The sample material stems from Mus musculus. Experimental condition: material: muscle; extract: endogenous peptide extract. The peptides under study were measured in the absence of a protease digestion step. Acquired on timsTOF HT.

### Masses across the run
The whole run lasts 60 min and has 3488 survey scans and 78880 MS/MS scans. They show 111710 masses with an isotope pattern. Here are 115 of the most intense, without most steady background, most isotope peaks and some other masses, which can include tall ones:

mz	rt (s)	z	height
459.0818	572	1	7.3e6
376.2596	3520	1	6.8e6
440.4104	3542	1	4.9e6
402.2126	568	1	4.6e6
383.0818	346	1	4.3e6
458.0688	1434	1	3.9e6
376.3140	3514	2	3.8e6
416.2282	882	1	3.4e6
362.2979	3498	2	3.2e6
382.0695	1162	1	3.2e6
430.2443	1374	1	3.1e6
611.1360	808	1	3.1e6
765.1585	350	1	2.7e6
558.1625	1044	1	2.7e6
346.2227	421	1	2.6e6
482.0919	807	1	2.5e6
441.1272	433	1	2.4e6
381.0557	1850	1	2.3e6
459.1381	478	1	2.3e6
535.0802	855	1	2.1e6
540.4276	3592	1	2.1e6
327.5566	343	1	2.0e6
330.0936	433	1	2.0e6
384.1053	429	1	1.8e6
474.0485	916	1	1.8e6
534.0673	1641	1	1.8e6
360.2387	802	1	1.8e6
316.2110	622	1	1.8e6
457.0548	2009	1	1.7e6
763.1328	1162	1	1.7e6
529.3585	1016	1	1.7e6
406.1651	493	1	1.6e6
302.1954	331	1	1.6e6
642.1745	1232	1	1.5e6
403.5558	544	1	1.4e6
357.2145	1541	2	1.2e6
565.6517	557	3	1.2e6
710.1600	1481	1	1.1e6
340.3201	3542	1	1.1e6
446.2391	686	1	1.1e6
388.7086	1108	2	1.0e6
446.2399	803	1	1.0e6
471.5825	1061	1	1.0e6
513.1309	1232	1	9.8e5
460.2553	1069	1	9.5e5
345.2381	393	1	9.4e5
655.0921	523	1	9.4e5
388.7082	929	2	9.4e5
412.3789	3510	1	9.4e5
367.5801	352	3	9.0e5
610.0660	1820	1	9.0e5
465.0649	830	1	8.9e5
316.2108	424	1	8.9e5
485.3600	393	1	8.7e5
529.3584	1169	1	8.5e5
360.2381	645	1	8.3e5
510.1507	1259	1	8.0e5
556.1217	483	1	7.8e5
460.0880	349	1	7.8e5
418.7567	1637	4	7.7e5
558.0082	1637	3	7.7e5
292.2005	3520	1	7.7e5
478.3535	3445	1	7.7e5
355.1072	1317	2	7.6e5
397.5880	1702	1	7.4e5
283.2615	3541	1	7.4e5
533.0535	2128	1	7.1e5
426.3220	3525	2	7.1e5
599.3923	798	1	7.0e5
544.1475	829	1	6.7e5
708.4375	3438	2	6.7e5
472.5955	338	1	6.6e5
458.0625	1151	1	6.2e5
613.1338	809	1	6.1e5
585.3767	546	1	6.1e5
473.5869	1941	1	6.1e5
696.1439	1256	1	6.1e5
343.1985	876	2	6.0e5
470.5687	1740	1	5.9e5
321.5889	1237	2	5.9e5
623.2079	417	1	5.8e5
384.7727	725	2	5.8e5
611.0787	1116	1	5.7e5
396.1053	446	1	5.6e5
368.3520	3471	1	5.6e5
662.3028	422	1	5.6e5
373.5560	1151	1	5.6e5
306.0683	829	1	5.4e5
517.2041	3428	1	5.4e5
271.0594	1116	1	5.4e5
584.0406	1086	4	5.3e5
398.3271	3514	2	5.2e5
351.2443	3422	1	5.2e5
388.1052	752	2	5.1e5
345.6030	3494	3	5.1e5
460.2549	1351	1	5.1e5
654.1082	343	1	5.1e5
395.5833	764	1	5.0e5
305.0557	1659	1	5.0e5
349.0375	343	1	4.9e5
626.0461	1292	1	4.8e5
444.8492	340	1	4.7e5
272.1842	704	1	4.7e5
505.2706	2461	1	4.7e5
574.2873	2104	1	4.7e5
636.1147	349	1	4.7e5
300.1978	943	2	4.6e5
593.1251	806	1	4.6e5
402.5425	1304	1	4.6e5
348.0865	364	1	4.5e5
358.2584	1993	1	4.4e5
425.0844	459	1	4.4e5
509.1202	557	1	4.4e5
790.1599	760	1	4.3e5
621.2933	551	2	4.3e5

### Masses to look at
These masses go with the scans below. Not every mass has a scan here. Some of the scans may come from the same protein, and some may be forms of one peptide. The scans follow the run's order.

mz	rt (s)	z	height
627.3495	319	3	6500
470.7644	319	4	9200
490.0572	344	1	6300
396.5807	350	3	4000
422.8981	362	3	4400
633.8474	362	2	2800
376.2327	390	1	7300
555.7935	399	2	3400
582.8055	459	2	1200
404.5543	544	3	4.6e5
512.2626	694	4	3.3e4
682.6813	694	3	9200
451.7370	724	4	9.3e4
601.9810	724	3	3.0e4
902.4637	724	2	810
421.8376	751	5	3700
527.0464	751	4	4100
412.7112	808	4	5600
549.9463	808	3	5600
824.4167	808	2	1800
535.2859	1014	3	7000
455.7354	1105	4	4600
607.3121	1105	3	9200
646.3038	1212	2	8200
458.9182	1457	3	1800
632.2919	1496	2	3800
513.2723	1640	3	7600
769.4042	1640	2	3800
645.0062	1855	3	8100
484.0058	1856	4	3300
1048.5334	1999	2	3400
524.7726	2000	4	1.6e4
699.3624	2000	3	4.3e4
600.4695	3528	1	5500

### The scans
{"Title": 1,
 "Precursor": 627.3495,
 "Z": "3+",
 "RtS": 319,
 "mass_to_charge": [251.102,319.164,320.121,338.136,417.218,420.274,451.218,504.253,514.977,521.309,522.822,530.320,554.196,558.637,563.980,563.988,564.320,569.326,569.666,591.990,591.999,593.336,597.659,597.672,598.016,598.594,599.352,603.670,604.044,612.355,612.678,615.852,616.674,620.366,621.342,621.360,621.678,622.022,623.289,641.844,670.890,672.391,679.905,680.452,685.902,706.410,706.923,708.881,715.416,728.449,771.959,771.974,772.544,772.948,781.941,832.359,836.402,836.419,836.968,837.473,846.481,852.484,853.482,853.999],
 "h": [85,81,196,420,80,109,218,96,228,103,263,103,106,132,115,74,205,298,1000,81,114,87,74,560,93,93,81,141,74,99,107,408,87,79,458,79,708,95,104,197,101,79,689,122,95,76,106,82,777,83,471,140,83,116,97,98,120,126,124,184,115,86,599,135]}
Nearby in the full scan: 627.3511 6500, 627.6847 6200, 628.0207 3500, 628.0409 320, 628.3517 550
Top candidate: SSYLAKADQKRGKKQTA (probable, 90%)
Peaks accounted for:
251.102  int SY
319.164  y3+
320.121  b3-H2O+
338.136  b3+
451.218  b4+
504.253  b5-H2O+
514.977  y14+++
522.822  y9++
615.852  y11++
621.342  prec-H2O+++
621.678  prec-NH3+++
670.890  y12-H2O++
679.905  y12++
706.410  y13-H2O++
708.881  b13-NH3++
715.416  y13++
771.959  y14++
836.419  b8+
836.968  b15-NH3++
837.473  b15-NH3++ isotope
853.482  y15++

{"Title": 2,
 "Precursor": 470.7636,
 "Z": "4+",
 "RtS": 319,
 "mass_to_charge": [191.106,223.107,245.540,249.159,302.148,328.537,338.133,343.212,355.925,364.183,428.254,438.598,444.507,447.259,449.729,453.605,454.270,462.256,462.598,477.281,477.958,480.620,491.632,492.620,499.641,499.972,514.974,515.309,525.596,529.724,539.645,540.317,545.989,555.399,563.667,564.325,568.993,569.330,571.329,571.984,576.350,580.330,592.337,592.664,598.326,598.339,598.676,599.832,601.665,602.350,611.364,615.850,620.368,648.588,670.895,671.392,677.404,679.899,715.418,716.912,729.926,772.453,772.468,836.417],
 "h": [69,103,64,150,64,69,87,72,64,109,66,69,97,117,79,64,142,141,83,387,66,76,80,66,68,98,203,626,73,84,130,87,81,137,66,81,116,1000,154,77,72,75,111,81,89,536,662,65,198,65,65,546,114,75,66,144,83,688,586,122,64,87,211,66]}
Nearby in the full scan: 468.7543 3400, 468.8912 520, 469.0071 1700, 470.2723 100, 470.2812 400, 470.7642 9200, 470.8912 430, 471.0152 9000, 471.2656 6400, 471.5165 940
The same neutral mass as scan 1, at another charge and at about the same time. Shared peaks include scan 1's b3+, b8+, y11++, y12++, y13++ and y14+++.
Top candidate: SSYLAKADQKRGKKQTA (confident, 99%)
Peaks accounted for:
191.106  y2+
338.133  b3+
447.259  y4+
453.605  y12+++
477.281  y13+++
514.974  y14+++
569.330  y15+++
571.329  y10-H2O++
580.330  y10++
598.339  y16+++
598.676  y16+++ isotope
615.850  y11++
670.895  y12-H2O++
671.392  y12-NH3++
679.899  y12++
715.418  y13++
836.417  b8+

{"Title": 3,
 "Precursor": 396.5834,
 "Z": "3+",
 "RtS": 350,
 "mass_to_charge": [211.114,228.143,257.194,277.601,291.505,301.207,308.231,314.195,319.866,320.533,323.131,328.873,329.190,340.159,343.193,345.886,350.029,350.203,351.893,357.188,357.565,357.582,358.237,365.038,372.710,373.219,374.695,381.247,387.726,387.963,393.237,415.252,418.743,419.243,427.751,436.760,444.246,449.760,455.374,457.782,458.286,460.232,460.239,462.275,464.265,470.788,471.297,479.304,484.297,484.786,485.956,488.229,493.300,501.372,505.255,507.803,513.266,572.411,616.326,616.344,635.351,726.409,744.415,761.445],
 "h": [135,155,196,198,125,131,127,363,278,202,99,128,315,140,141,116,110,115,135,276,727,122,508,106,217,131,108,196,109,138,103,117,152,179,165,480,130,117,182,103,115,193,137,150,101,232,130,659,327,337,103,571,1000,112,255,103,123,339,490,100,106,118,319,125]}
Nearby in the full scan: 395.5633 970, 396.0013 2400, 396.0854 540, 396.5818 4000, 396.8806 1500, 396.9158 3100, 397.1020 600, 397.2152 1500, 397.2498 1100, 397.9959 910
Top candidate: AREMKKKILA (probable, 95%)
Peaks accounted for:
228.143  b2+
329.190  a3+
340.159  b3-NH3+
357.188  b3+
372.710  b6++
427.751  b7-H2O++
436.760  b7++
460.232  a4+
484.297  b8-H2O++
484.786  b8-NH3++
488.229  b4+
493.300  b8++
572.411  y5+
616.326  b5+
726.409  b6-H2O+
744.415  b6+

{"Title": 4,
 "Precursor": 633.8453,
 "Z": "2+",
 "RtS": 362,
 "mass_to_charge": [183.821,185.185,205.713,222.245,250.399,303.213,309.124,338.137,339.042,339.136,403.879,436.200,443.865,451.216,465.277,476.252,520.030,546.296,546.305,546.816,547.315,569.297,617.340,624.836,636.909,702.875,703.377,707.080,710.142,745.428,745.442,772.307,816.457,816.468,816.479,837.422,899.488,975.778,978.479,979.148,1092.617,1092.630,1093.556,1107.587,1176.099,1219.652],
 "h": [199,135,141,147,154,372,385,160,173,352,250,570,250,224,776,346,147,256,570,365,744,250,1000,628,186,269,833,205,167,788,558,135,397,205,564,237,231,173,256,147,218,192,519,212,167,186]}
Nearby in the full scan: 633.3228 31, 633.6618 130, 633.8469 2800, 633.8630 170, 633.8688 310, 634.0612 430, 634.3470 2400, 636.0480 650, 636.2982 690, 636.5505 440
Compared with scan 1, the neutral mass is about 613.35 Da lighter. Recurring here: that scan's b3+ and b4+. Moved by the same mass, divided by the ion's charge: scan 1's y14++ to 465.277 (y8++ here), y15++ to 546.816 (y9++ here).
Top candidate: SSYLAKADQKR (confident, 98%)
Peaks accounted for:
303.213  y2+
338.137  b3+
451.216  b4+
465.277  y8++
546.296  y4+
546.816  y9++
617.340  y5+
624.836  prec-H2O++
703.377  b7-H2O+
745.428  y6+
816.468  y7+
1092.617  y9+

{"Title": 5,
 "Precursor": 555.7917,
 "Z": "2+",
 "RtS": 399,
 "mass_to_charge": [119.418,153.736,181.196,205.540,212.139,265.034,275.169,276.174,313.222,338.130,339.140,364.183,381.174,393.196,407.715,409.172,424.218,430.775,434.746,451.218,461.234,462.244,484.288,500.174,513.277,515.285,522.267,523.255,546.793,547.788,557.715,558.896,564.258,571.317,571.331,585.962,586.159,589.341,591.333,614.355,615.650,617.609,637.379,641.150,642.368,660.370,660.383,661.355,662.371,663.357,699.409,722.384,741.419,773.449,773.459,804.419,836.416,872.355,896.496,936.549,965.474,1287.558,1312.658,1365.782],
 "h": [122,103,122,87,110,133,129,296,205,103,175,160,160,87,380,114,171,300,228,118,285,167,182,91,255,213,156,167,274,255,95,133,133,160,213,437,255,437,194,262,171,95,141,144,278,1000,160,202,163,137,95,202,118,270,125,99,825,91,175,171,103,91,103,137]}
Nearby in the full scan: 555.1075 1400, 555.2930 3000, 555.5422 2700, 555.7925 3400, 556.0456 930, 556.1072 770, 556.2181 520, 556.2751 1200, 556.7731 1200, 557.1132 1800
Relative to scan 4, the neutral mass is about 156.11 Da lighter. Shared peaks include scan 4's b3+ and b4+. Moved by the same mass: scan 4's y5+ to 461.234 (y4+ here), y7+ to 660.370 (y6+ here).
Top candidate: SSYLAKADQK (probable, 95%)
Peaks accounted for:
275.169  y2+
313.222  int LAK
338.130  b3+
364.183  int SYL
451.218  b4+
461.234  y4+
546.793  prec-H2O++
571.317  y5-H2O+
589.341  y5+
642.368  y6-H2O+
660.370  y6+
773.449  y7+
836.416  b8+

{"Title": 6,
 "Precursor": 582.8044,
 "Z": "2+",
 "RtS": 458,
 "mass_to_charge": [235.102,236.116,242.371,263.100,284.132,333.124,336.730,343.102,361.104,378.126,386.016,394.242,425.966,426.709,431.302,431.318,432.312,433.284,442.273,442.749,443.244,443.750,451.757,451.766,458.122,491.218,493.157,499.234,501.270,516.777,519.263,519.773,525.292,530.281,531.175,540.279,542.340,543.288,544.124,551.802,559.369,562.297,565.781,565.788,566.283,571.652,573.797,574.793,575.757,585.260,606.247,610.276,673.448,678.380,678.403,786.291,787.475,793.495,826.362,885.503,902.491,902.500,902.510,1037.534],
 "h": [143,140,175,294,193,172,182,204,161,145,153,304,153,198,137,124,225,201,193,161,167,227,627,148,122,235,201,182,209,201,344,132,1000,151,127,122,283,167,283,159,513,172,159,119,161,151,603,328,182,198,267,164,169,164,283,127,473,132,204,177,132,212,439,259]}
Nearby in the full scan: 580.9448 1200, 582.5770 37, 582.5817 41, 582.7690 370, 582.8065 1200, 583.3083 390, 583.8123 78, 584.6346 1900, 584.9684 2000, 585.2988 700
Top candidate: DFDDIQKKR (confident, 99%)
Peaks accounted for:
263.100  b2+
336.730  y5++
378.126  b3+
394.242  y6++
431.302  y3+
442.749  y7-H2O++
443.244  y7-NH3++
451.757  y7++
491.218  int FDDI
493.157  b4+
516.777  y8-NH3++
525.292  y8++
542.340  y4-NH3+
559.369  y4+
573.797  prec-H2O++
606.247  b5+
787.475  y6+
902.510  y7+

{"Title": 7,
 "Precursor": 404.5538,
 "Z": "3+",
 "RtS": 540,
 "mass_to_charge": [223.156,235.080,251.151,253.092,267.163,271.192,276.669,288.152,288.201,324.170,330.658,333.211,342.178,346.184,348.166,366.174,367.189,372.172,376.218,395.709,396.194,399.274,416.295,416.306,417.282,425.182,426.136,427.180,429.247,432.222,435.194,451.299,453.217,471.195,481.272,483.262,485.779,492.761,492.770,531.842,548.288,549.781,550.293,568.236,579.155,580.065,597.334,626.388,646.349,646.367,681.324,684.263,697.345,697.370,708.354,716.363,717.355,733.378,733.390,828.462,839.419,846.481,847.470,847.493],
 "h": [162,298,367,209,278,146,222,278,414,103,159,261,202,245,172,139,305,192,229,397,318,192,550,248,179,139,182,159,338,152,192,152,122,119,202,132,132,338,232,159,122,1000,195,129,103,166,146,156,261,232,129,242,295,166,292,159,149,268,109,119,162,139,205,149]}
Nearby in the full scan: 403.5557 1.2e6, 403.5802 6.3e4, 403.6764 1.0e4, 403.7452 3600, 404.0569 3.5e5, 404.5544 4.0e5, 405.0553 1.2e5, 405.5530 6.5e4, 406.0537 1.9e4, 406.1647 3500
Top candidate: IDHLSDDKLR (confident, 99%)
Peaks accounted for:
288.201  y2+
348.166  b3-H2O+
366.174  b3+
367.189  y6++
399.274  y3-NH3+
416.295  y3+
483.262  y8-H2O++
548.288  b5-H2O+
549.781  y9++
646.349  y5+
681.324  b6+
716.363  y6-NH3+
733.378  y6+
828.462  y7-H2O+

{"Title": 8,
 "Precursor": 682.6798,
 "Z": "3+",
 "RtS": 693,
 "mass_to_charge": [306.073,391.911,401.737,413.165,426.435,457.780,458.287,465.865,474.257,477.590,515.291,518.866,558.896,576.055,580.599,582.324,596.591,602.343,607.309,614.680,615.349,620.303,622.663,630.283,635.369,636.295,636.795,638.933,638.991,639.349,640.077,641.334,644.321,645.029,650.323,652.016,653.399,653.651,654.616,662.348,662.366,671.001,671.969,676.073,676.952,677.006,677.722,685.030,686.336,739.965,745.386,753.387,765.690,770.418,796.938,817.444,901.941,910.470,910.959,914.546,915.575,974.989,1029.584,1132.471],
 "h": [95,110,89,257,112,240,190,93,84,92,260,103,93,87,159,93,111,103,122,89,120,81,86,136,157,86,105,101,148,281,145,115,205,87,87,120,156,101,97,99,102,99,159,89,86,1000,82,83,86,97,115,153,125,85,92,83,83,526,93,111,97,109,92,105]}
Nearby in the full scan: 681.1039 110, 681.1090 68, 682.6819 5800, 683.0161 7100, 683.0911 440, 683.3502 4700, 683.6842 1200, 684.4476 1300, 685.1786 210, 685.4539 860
Top candidate: PEGEKVDFDDIQKKRQN (probable, 90%)
Peaks accounted for:
413.165  b4+
457.780  y7++
515.291  y8++
607.309  y15+++
650.323  y16+++
677.006  prec-NH3+++
753.387  y12++
817.444  y13++
901.941  y15-NH3++
910.470  y15++
914.546  y7+
974.989  y16++
1029.584  y8+
1132.471  b10+

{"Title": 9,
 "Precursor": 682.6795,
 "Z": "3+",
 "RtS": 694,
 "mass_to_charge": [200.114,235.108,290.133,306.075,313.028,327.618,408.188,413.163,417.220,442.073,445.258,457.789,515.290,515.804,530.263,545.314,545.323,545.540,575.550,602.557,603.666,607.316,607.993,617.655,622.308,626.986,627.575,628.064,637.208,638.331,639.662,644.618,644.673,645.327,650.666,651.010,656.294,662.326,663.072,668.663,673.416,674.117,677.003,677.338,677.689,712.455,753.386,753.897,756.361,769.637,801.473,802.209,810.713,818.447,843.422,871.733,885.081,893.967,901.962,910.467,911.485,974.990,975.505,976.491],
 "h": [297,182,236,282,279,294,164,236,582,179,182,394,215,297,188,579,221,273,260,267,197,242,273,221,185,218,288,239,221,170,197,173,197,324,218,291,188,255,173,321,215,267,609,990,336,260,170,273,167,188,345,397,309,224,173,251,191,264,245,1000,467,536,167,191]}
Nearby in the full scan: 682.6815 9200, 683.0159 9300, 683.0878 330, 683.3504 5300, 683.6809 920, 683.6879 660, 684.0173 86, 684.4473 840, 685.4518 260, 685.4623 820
Same precursor as scan 8 and at about the same time. Recurring here: that scan's b4+, y7++, y8++, y12++, y15++, y15+++ and y16++.
Top candidate: PEGEKVDFDDIQKKRQN (confident, 99%)
Peaks accounted for:
413.163  b4+
417.220  y3+
457.789  y7++
515.290  y8++
545.314  y4+
607.316  y15+++
622.308  b6-H2O+
673.416  y5+
677.003  prec-NH3+++
677.338  prec-NH3+++ isotope
753.386  y12++
801.473  y6+
901.962  y15-NH3++
910.467  y15++
974.990  y16++

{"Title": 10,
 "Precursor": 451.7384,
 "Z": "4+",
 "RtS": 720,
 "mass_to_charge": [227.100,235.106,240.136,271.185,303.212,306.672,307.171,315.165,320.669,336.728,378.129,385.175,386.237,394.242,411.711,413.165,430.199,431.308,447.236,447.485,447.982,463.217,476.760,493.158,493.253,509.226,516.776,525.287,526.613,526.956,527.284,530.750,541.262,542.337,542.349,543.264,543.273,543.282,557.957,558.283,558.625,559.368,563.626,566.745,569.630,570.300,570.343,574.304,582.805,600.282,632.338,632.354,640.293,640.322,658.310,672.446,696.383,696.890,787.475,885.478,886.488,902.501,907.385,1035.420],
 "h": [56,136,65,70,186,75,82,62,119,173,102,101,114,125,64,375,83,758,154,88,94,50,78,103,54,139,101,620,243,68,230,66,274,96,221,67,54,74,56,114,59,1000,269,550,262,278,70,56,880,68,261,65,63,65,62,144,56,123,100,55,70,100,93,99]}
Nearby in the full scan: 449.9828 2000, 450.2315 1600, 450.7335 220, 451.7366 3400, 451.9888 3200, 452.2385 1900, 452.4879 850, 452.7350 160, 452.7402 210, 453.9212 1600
Compared with scan 9, this peptide measures about 242.09 Da lighter. Recurring here: that scan's b4+. Shifted by that mass, divided by the ion's charge: that scan's y6+ to 559.368 (y4+ here), y8++ to 394.242 (y6++ here), y12++ to 632.338 (y10++ here), y15+++ to 526.613 (y13+++ here).
Top candidate: PEGEKVDFDDIQKKR (confident, 99%)
Peaks accounted for:
227.100  b2+
303.212  y2+
315.165  int GEK
320.669  b6++
336.728  y5++
378.129  int DFD
394.242  y6++
413.165  b4+
431.308  y3+
447.236  prec-H2O++++
447.485  prec-NH3++++
493.158  int DFDD
509.226  b9++
516.776  y8-NH3++
525.287  y8++
526.613  y13+++
541.262  b5+
542.337  y4-NH3+
559.368  y4+
566.745  b10++
569.630  y14+++
582.805  y9++
632.338  y10++
640.322  b6+
672.446  y5+
696.383  y11++
787.475  y6+
885.478  y7-NH3+
902.501  y7+

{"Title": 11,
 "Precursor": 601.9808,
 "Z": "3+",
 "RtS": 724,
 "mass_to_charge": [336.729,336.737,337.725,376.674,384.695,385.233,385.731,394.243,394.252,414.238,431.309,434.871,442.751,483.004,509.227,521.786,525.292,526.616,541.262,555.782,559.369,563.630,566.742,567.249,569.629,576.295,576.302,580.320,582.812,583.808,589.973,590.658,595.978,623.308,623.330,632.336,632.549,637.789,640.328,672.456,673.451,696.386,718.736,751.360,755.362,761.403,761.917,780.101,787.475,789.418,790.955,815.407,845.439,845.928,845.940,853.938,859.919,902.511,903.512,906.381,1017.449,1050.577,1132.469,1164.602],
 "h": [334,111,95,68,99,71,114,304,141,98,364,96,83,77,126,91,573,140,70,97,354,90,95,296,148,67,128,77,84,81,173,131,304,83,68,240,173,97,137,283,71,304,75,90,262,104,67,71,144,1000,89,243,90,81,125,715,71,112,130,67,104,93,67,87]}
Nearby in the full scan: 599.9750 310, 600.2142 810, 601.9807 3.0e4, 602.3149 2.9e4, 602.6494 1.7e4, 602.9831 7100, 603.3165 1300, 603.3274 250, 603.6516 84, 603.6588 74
Same neutral mass as scan 10, at another charge and at about the same time. Shared peaks include scan 10's y6+, y6++, y7+, y8++, y10++, y11++, y13+++ and y14+++.
Top candidate: PEGEKVDFDDIQKKR (confident, 99%)
Peaks accounted for:
336.729  y5++
385.233  y6-H2O++
385.731  y6-NH3++
394.243  y6++
414.238  int GEKV
431.309  y3+
442.751  y7-H2O++
509.227  b9++
525.292  y8++
526.616  y13+++
541.262  b5+
559.369  y4+
566.742  b10++
569.629  y14+++
595.978  prec-H2O+++
623.308  b6-NH3+
623.330  y10-H2O++
632.336  y10++
640.328  b6+
672.456  y5+
696.386  y11++
751.360  b13++
755.362  b7+
787.475  y6+
789.418  y13++
815.407  b14++
853.938  y14++
902.511  y7+
1017.449  b9+
1132.469  b10+
1164.602  y9+

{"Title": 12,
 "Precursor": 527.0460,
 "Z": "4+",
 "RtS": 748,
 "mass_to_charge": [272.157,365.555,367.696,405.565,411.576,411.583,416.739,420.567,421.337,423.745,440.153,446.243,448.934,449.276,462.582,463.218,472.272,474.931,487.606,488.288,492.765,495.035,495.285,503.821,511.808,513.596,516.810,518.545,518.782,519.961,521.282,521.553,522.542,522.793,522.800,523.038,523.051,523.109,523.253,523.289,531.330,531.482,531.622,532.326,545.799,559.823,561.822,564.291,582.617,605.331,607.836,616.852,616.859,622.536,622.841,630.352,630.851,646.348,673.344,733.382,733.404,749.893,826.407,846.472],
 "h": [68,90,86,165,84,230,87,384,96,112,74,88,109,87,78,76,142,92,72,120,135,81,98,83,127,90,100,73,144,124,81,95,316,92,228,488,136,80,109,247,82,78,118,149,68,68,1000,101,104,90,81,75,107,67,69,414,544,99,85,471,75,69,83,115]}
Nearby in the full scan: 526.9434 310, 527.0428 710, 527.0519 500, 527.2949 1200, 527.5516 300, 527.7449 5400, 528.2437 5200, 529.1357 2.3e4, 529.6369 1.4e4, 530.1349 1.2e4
Top candidate: ERRKPLNIDHLSDDKLR (probable, 90%)
Peaks accounted for:
420.567  b10+++
423.745  y7++
522.542  prec-H2O++++
522.793  prec-NH3++++
531.330  y4+
561.822  b9++
630.352  b10++
630.851  b10++ isotope
646.348  y5+
733.382  y6+
846.472  y7+

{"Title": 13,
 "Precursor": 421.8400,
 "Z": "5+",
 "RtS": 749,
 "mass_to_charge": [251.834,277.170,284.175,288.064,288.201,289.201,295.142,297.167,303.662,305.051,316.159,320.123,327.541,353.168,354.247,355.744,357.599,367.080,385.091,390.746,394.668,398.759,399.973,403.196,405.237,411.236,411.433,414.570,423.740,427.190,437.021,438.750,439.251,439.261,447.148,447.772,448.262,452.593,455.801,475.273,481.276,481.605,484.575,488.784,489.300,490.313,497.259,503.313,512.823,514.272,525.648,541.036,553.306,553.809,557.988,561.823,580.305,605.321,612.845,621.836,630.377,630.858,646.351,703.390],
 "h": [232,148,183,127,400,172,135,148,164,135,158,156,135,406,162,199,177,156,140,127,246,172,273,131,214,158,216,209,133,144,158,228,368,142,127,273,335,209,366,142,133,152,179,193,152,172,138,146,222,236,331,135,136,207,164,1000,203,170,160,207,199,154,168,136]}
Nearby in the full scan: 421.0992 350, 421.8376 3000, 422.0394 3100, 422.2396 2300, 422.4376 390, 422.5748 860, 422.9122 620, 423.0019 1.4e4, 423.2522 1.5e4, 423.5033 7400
The same neutral mass as scan 12, in a different charge state and at about the same time. The peaks in common include scan 12's b9++, y5+ and y7++.
Top candidate: ERRKPLNIDHLSDDKLR (probable, 90%)
Peaks accounted for:
288.201  y2+
390.746  b6++
423.740  y7++
439.251  b7-NH3++
447.772  b7++
553.306  b9-NH3++
561.823  b9++
621.836  b10-NH3++
646.351  y5+

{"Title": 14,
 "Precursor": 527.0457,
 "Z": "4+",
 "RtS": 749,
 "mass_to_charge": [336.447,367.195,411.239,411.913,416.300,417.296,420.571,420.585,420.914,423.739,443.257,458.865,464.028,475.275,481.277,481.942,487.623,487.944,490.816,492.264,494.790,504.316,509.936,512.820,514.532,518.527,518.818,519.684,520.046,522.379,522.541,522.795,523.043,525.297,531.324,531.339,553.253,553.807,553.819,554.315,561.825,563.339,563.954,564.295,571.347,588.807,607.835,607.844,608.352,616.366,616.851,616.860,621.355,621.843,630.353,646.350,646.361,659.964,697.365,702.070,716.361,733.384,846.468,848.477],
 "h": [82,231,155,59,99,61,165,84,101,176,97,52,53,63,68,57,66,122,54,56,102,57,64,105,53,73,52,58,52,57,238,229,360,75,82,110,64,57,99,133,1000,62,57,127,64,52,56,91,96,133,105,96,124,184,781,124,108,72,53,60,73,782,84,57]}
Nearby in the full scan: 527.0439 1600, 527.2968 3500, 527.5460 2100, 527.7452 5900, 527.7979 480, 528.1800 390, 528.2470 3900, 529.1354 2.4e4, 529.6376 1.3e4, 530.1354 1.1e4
Same precursor as scan 12 and at about the same time. Shared peaks include that scan's b9++, b10++, b10+++, y4+, y5+, y6+, y7+ and y7++.
Top candidate: ERRKPLNIDHLSDDKLR (probable, 90%)
Peaks accounted for:
367.195  y6++
416.300  y3+
420.571  b10+++
423.739  y7++
492.264  y8++
504.316  b8++
522.541  prec-H2O++++
522.795  prec-NH3++++
523.043  prec-NH3++++ isotope
531.324  y4+
561.825  b9++
563.954  b14+++
621.355  b10-H2O++
621.843  b10-NH3++
630.353  b10++
646.350  y5+
716.361  y6-NH3+
733.384  y6+
846.468  y7+

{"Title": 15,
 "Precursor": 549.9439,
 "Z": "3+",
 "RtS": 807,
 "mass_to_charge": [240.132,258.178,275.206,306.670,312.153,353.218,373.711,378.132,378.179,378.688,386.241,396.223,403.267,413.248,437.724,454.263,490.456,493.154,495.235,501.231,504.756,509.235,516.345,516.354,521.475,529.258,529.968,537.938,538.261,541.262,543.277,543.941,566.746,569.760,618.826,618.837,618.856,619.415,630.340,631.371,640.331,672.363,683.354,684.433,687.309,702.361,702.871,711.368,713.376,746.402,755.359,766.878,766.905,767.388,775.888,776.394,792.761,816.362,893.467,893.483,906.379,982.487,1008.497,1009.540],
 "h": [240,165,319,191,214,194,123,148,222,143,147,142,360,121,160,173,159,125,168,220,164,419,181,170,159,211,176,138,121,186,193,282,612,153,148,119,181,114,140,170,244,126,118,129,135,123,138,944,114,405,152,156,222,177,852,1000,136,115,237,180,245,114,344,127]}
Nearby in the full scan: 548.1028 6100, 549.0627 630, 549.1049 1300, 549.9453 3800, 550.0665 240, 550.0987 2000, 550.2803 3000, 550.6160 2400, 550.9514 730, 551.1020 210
Against scan 11, this peptide measures about 156.11 Da lighter. Shared peaks include scan 11's b5+, b6+, b7+, b9++ and b10++. Shifted by that mass: that scan's y3+ to 275.206 (y2+ here), y4+ to 403.267 (y3+ here), y5+ to 516.354 (y4+ here), y6+ to 631.371 (y5+ here), y7+ to 746.402 (y6+ here).
Top candidate: PEGEKVDFDDIQKK (confident, 99%)
Peaks accounted for:
258.178  y2-NH3+
275.206  y2+
312.153  b6-NH3++
373.711  y6++
378.132  int DFD
378.179  b7++
386.241  y3-NH3+
403.267  y3+
493.154  int DFDD
504.756  y8++
509.235  b9++
516.354  y4+
541.262  b5+
543.941  prec-H2O+++
566.746  b10++
631.371  y5+
640.331  b6+
687.309  b12++
702.361  y12-H2O++
711.368  y12++
746.402  y6+
755.359  b7+
766.878  y13-H2O++
767.388  y13-NH3++
775.888  y13++
776.394  y13++ isotope
893.467  y7+
1008.497  y8+

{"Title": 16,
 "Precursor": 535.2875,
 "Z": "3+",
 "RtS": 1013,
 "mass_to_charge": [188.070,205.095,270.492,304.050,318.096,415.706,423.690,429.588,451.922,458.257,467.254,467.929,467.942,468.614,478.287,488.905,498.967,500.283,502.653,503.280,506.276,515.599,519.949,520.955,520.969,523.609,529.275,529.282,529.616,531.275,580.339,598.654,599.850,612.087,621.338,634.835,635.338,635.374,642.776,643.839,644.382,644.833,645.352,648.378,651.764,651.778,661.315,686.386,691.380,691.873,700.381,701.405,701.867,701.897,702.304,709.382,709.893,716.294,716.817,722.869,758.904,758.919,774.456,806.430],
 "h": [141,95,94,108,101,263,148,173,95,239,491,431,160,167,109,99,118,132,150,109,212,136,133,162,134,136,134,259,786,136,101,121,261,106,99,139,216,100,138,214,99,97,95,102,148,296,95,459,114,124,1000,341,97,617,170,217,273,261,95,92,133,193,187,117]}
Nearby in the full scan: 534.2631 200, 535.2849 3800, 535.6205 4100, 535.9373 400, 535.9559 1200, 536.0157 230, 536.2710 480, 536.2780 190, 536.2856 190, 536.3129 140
Top candidate: SDDKLRDKAKELW (confident, 99%)
Peaks accounted for:
205.095  y1+
318.096  b3+
415.706  b7++
506.276  y12+++
529.282  prec-H2O+++
529.616  prec-NH3+++
634.835  b11-H2O++
635.338  b11-NH3++
635.374  y10-NH3++
643.839  b11++
691.380  b12-H2O++
691.873  b12-NH3++
700.381  b12++
701.405  y11++
758.904  y12++
774.456  y6+

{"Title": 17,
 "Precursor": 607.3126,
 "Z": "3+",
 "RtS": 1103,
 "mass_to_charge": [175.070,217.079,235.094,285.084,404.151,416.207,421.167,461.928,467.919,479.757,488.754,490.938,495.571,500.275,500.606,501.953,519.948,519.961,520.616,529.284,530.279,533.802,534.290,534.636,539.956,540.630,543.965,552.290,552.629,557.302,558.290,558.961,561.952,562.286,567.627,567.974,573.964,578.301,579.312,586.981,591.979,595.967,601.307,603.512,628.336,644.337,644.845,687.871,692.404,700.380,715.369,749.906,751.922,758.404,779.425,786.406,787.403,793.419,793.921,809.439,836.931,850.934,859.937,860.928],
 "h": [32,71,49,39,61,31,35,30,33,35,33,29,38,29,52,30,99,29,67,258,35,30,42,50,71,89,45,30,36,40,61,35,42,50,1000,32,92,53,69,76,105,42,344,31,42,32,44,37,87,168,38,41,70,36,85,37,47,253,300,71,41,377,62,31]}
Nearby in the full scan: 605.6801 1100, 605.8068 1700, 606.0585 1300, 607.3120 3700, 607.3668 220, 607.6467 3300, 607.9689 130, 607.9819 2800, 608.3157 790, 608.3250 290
Against scan 16, the neutral mass is about 216.08 Da heavier. Recurring here: that scan's b12++. Moved by the same mass, divided by the ion's charge: scan 16's y1+ to 421.167 (y3+ here), y11++ to 809.439 (y13++ here), y12+++ to 578.301 (y14+++ here).
Top candidate: SDDKLRDKAKELWDT (confident, 99%)
Peaks accounted for:
175.070  a2+
217.079  y2-H2O+
235.094  y2+
421.167  y3+
479.757  b8++
539.956  y13+++
578.301  y14+++
579.312  b10++
601.307  prec-H2O+++
687.871  y11++
700.380  b12++
715.369  b6+
751.922  y12++
793.419  b13++
793.921  b13++ isotope
809.439  y13++
850.934  b14++

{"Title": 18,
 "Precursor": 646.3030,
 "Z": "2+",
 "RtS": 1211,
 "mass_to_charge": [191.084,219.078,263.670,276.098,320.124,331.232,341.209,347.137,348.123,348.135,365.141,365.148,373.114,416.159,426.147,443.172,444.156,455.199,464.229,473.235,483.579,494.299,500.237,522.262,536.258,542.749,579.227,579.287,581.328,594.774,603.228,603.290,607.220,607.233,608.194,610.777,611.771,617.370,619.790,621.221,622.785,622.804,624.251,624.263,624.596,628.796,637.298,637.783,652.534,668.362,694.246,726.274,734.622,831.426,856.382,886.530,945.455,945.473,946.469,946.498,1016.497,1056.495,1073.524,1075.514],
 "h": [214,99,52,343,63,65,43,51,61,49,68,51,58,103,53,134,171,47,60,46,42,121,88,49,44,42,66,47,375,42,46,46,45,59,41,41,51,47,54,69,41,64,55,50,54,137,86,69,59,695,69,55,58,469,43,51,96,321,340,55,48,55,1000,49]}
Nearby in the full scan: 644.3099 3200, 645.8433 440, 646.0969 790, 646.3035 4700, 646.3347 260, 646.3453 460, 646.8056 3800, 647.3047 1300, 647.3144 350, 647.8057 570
Top candidate: SMGANYSSYLAK (confident, 99%)
Peaks accounted for:
191.084  a2+
219.078  b2+
276.098  b3+
331.232  y3+
347.137  b4+
365.148  int NYS
443.172  b5-H2O+
444.156  b5-NH3+
464.229  y8-H2O++
473.235  y8++
494.299  y4+
500.237  y9-NH3++
581.328  y5+
607.220  b6-NH3+
624.251  b6+
637.298  prec-H2O++
637.783  prec-NH3++
668.362  y6+
694.246  b7-NH3+
831.426  y7+
945.473  y8+
946.469  y8+ isotope
1016.497  y9+
1056.495  y10-NH3+
1073.524  y10+

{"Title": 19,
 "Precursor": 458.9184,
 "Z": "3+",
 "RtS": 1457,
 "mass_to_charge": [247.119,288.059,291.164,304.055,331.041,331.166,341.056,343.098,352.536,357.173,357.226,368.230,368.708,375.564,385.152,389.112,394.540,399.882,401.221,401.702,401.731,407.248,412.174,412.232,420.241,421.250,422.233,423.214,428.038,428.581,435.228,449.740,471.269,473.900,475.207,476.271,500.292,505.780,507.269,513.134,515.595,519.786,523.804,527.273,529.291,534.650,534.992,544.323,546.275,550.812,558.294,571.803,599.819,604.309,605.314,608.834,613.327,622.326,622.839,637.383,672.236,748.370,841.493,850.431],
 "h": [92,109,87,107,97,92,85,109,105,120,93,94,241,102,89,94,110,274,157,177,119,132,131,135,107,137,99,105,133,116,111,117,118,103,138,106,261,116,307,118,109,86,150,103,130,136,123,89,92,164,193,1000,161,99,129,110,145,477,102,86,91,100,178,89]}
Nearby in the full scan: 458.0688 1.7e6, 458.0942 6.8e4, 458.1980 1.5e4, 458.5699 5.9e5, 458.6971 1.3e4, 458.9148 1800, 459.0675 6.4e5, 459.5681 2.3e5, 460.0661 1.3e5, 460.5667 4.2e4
Top candidate: RDKAKELWDTL (probable, 90%)
Peaks accounted for:
421.250  b7++
471.269  b4+
505.780  b8-NH3++
571.803  b9++
613.327  b10-H2O++
622.326  b10++
841.493  b7+

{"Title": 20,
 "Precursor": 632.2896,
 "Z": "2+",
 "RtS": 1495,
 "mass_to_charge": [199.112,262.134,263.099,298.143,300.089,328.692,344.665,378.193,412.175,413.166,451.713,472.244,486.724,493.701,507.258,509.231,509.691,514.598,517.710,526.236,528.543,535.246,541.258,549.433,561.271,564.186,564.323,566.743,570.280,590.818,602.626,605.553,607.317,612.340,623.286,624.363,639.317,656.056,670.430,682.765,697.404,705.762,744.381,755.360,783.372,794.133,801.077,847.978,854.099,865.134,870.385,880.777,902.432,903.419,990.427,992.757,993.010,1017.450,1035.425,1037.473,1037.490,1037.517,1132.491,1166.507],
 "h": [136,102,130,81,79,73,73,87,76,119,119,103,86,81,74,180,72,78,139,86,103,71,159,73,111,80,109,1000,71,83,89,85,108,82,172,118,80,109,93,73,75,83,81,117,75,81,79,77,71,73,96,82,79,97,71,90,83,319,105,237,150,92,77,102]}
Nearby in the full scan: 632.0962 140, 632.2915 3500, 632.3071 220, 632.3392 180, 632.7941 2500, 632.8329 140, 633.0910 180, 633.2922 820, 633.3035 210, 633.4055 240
Relative to scan 15, the neutral mass is about 384.25 Da lighter. Shared peaks include that scan's b5+, b7+ and b10++. Moved by the same mass: scan 15's y7+ to 509.231 (y4+ here).
Top candidate: PEGEKVDFDDI (confident, 99%)
Peaks accounted for:
262.134  b5-H2O++
413.166  b4+
451.713  b8++
509.231  y4+
541.258  b5+
566.743  b10++
623.286  prec-H2O++
755.360  b7+
902.432  b8+
1017.450  b9+
1037.473  y9+
1132.491  b10+
1166.507  y10+

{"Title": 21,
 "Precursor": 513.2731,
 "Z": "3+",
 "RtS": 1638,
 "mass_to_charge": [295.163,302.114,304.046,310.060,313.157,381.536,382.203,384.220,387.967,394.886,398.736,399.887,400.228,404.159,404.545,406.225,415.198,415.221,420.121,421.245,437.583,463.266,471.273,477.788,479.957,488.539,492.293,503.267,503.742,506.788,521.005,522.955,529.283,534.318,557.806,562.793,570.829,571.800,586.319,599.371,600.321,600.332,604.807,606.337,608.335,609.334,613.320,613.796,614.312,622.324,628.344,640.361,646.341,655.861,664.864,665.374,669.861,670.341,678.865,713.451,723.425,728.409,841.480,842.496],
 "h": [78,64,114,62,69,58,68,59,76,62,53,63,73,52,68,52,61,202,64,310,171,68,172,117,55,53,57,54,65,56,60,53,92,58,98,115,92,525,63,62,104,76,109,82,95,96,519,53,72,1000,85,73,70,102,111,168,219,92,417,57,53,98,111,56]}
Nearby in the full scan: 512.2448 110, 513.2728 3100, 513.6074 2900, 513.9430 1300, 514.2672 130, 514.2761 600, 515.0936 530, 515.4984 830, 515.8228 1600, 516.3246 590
Relative to scan 19, the neutral mass is about 163.06 Da heavier. The peaks in common include that scan's b4+, b7+, b7++, b9++ and b10++.
Top candidate: RDKAKELWDTLY (confident, 99%)
Peaks accounted for:
295.163  y2+
302.114  int WD
400.228  b3+
415.198  int LWD
421.245  b7++
471.273  b4+
562.793  b9-H2O++
571.800  b9++
599.371  b5+
613.320  b10-H2O++
622.324  b10++
669.861  b11-H2O++
670.341  b11-NH3++
678.865  b11++
728.409  b6+
841.480  b7+

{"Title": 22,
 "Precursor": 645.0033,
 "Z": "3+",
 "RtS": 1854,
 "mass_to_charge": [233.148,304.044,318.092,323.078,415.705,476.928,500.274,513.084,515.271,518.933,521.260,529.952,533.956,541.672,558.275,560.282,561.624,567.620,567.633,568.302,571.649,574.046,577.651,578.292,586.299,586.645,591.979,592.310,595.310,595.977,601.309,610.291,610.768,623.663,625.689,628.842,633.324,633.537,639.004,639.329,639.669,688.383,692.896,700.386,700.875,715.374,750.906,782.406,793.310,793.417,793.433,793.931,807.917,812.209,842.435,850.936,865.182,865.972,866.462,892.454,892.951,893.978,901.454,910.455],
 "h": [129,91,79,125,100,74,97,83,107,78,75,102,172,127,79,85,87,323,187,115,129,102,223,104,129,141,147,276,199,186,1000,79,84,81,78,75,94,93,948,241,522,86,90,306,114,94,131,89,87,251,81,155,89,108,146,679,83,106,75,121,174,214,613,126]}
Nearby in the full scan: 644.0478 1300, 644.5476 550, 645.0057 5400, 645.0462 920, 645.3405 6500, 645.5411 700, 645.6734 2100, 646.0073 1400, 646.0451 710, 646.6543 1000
Compared with scan 17, this peptide measures about 113.07 Da heavier. Recurring here: scan 17's b6+, b12++, b13++ and b14++. Shifted by that mass, divided by the ion's charge: scan 17's y13++ to 865.972 (y14++ here), y13+++ to 577.651 (y14+++ here).
Top candidate: SDDKLRDKAKELWDTL (confident, 99%)
Peaks accounted for:
233.148  y2+
318.092  b3+
415.705  b7++
515.271  b9++
577.651  y14+++
601.309  y10-NH3++
639.004  prec-H2O+++
639.329  prec-NH3+++
639.669  prec-NH3+++ isotope
700.386  b12++
715.374  b6+
793.417  b13++
842.435  b14-NH3++
850.936  b14++
865.972  y14++
892.454  b15-H2O++
892.951  b15-NH3++
901.454  b15++

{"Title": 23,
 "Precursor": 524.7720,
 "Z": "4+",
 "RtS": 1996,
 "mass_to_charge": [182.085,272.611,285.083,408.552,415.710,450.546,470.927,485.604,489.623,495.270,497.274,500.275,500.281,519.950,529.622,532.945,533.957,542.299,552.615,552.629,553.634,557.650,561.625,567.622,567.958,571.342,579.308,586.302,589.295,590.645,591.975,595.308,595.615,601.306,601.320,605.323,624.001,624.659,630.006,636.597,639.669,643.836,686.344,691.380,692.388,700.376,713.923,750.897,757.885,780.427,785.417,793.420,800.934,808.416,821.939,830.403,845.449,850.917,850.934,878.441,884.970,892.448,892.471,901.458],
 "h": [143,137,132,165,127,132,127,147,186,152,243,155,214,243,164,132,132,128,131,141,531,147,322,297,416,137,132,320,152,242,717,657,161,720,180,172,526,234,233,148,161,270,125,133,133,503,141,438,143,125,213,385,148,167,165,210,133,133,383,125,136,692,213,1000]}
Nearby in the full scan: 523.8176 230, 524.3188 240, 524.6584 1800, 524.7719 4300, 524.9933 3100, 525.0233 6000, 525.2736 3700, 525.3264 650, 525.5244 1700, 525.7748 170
Relative to scan 22, this peptide measures about 163.07 Da heavier. The peaks in common include scan 22's b7++, b12++, b13++, b14++ and b15++.
Top candidate: SDDKLRDKAKELWDTLY (probable, 95%)
Peaks accounted for:
182.085  y1+
415.710  b7++
567.622  b14+++
567.958  b14+++ isotope
579.308  b10++
601.306  b15+++
643.836  b11++
691.380  b12-H2O++
700.376  b12++
793.420  b13++
830.403  b7+
850.934  b14++
892.448  b15-H2O++
901.458  b15++

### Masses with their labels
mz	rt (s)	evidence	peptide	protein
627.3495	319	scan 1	SSYLAKADQKRGKKQTA	Tnnt3
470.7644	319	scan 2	SSYLAKADQKRGKKQTA	Tnnt3
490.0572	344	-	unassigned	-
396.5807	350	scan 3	AREMKKKILA	Tnnt3
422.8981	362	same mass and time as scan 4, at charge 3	SSYLAKADQKR	Tnnt3
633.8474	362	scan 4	SSYLAKADQKR	Tnnt3
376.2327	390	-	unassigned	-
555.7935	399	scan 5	SSYLAKADQK	Tnnt3
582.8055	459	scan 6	DFDDIQKKR	Tnnt3
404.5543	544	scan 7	IDHLSDDKLR	Tnnt3
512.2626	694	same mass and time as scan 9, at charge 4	PEGEKVDFDDIQKKRQN	Tnnt3
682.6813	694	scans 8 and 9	PEGEKVDFDDIQKKRQN	Tnnt3
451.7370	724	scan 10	PEGEKVDFDDIQKKR	Tnnt3
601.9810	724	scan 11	PEGEKVDFDDIQKKR	Tnnt3
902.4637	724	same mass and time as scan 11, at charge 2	PEGEKVDFDDIQKKR	Tnnt3
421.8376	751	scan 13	ERRKPLNIDHLSDDKLR	Tnnt3
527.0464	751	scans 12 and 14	ERRKPLNIDHLSDDKLR	Tnnt3
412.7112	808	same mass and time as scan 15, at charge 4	PEGEKVDFDDIQKK	Tnnt3
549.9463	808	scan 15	PEGEKVDFDDIQKK	Tnnt3
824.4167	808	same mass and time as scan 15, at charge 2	PEGEKVDFDDIQKK	Tnnt3
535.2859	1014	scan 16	SDDKLRDKAKELW	Tnnt3
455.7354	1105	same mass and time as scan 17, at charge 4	SDDKLRDKAKELWDT	Tnnt3
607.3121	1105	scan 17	SDDKLRDKAKELWDT	Tnnt3
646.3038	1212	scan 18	SMGANYSSYLAK	Tnnt3
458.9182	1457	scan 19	RDKAKELWDTL	Tnnt3
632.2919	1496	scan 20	PEGEKVDFDDI	Tnnt3
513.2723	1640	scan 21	RDKAKELWDTLY	Tnnt3
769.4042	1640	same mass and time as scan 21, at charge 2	RDKAKELWDTLY	Tnnt3
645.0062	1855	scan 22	SDDKLRDKAKELWDTL	Tnnt3
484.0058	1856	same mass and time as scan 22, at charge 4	SDDKLRDKAKELWDTL	Tnnt3
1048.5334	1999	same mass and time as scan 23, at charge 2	SDDKLRDKAKELWDTLY	Tnnt3
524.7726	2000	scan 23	SDDKLRDKAKELWDTLY	Tnnt3
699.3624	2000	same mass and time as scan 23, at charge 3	SDDKLRDKAKELWDTLY	Tnnt3
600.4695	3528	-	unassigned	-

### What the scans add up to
- Scans 1, 2, 3, 4, 5, 6, 7, 8, 9, 10, 11, 12, 13, 14, 15, 16, 17, 18, 19, 20, 21, 22 and 23: 18 peptides of Troponin T, fast skeletal muscle (Tnnt3, Q9QZ47). These scans cover residues 63-79 and 163-222 of its 272 residues.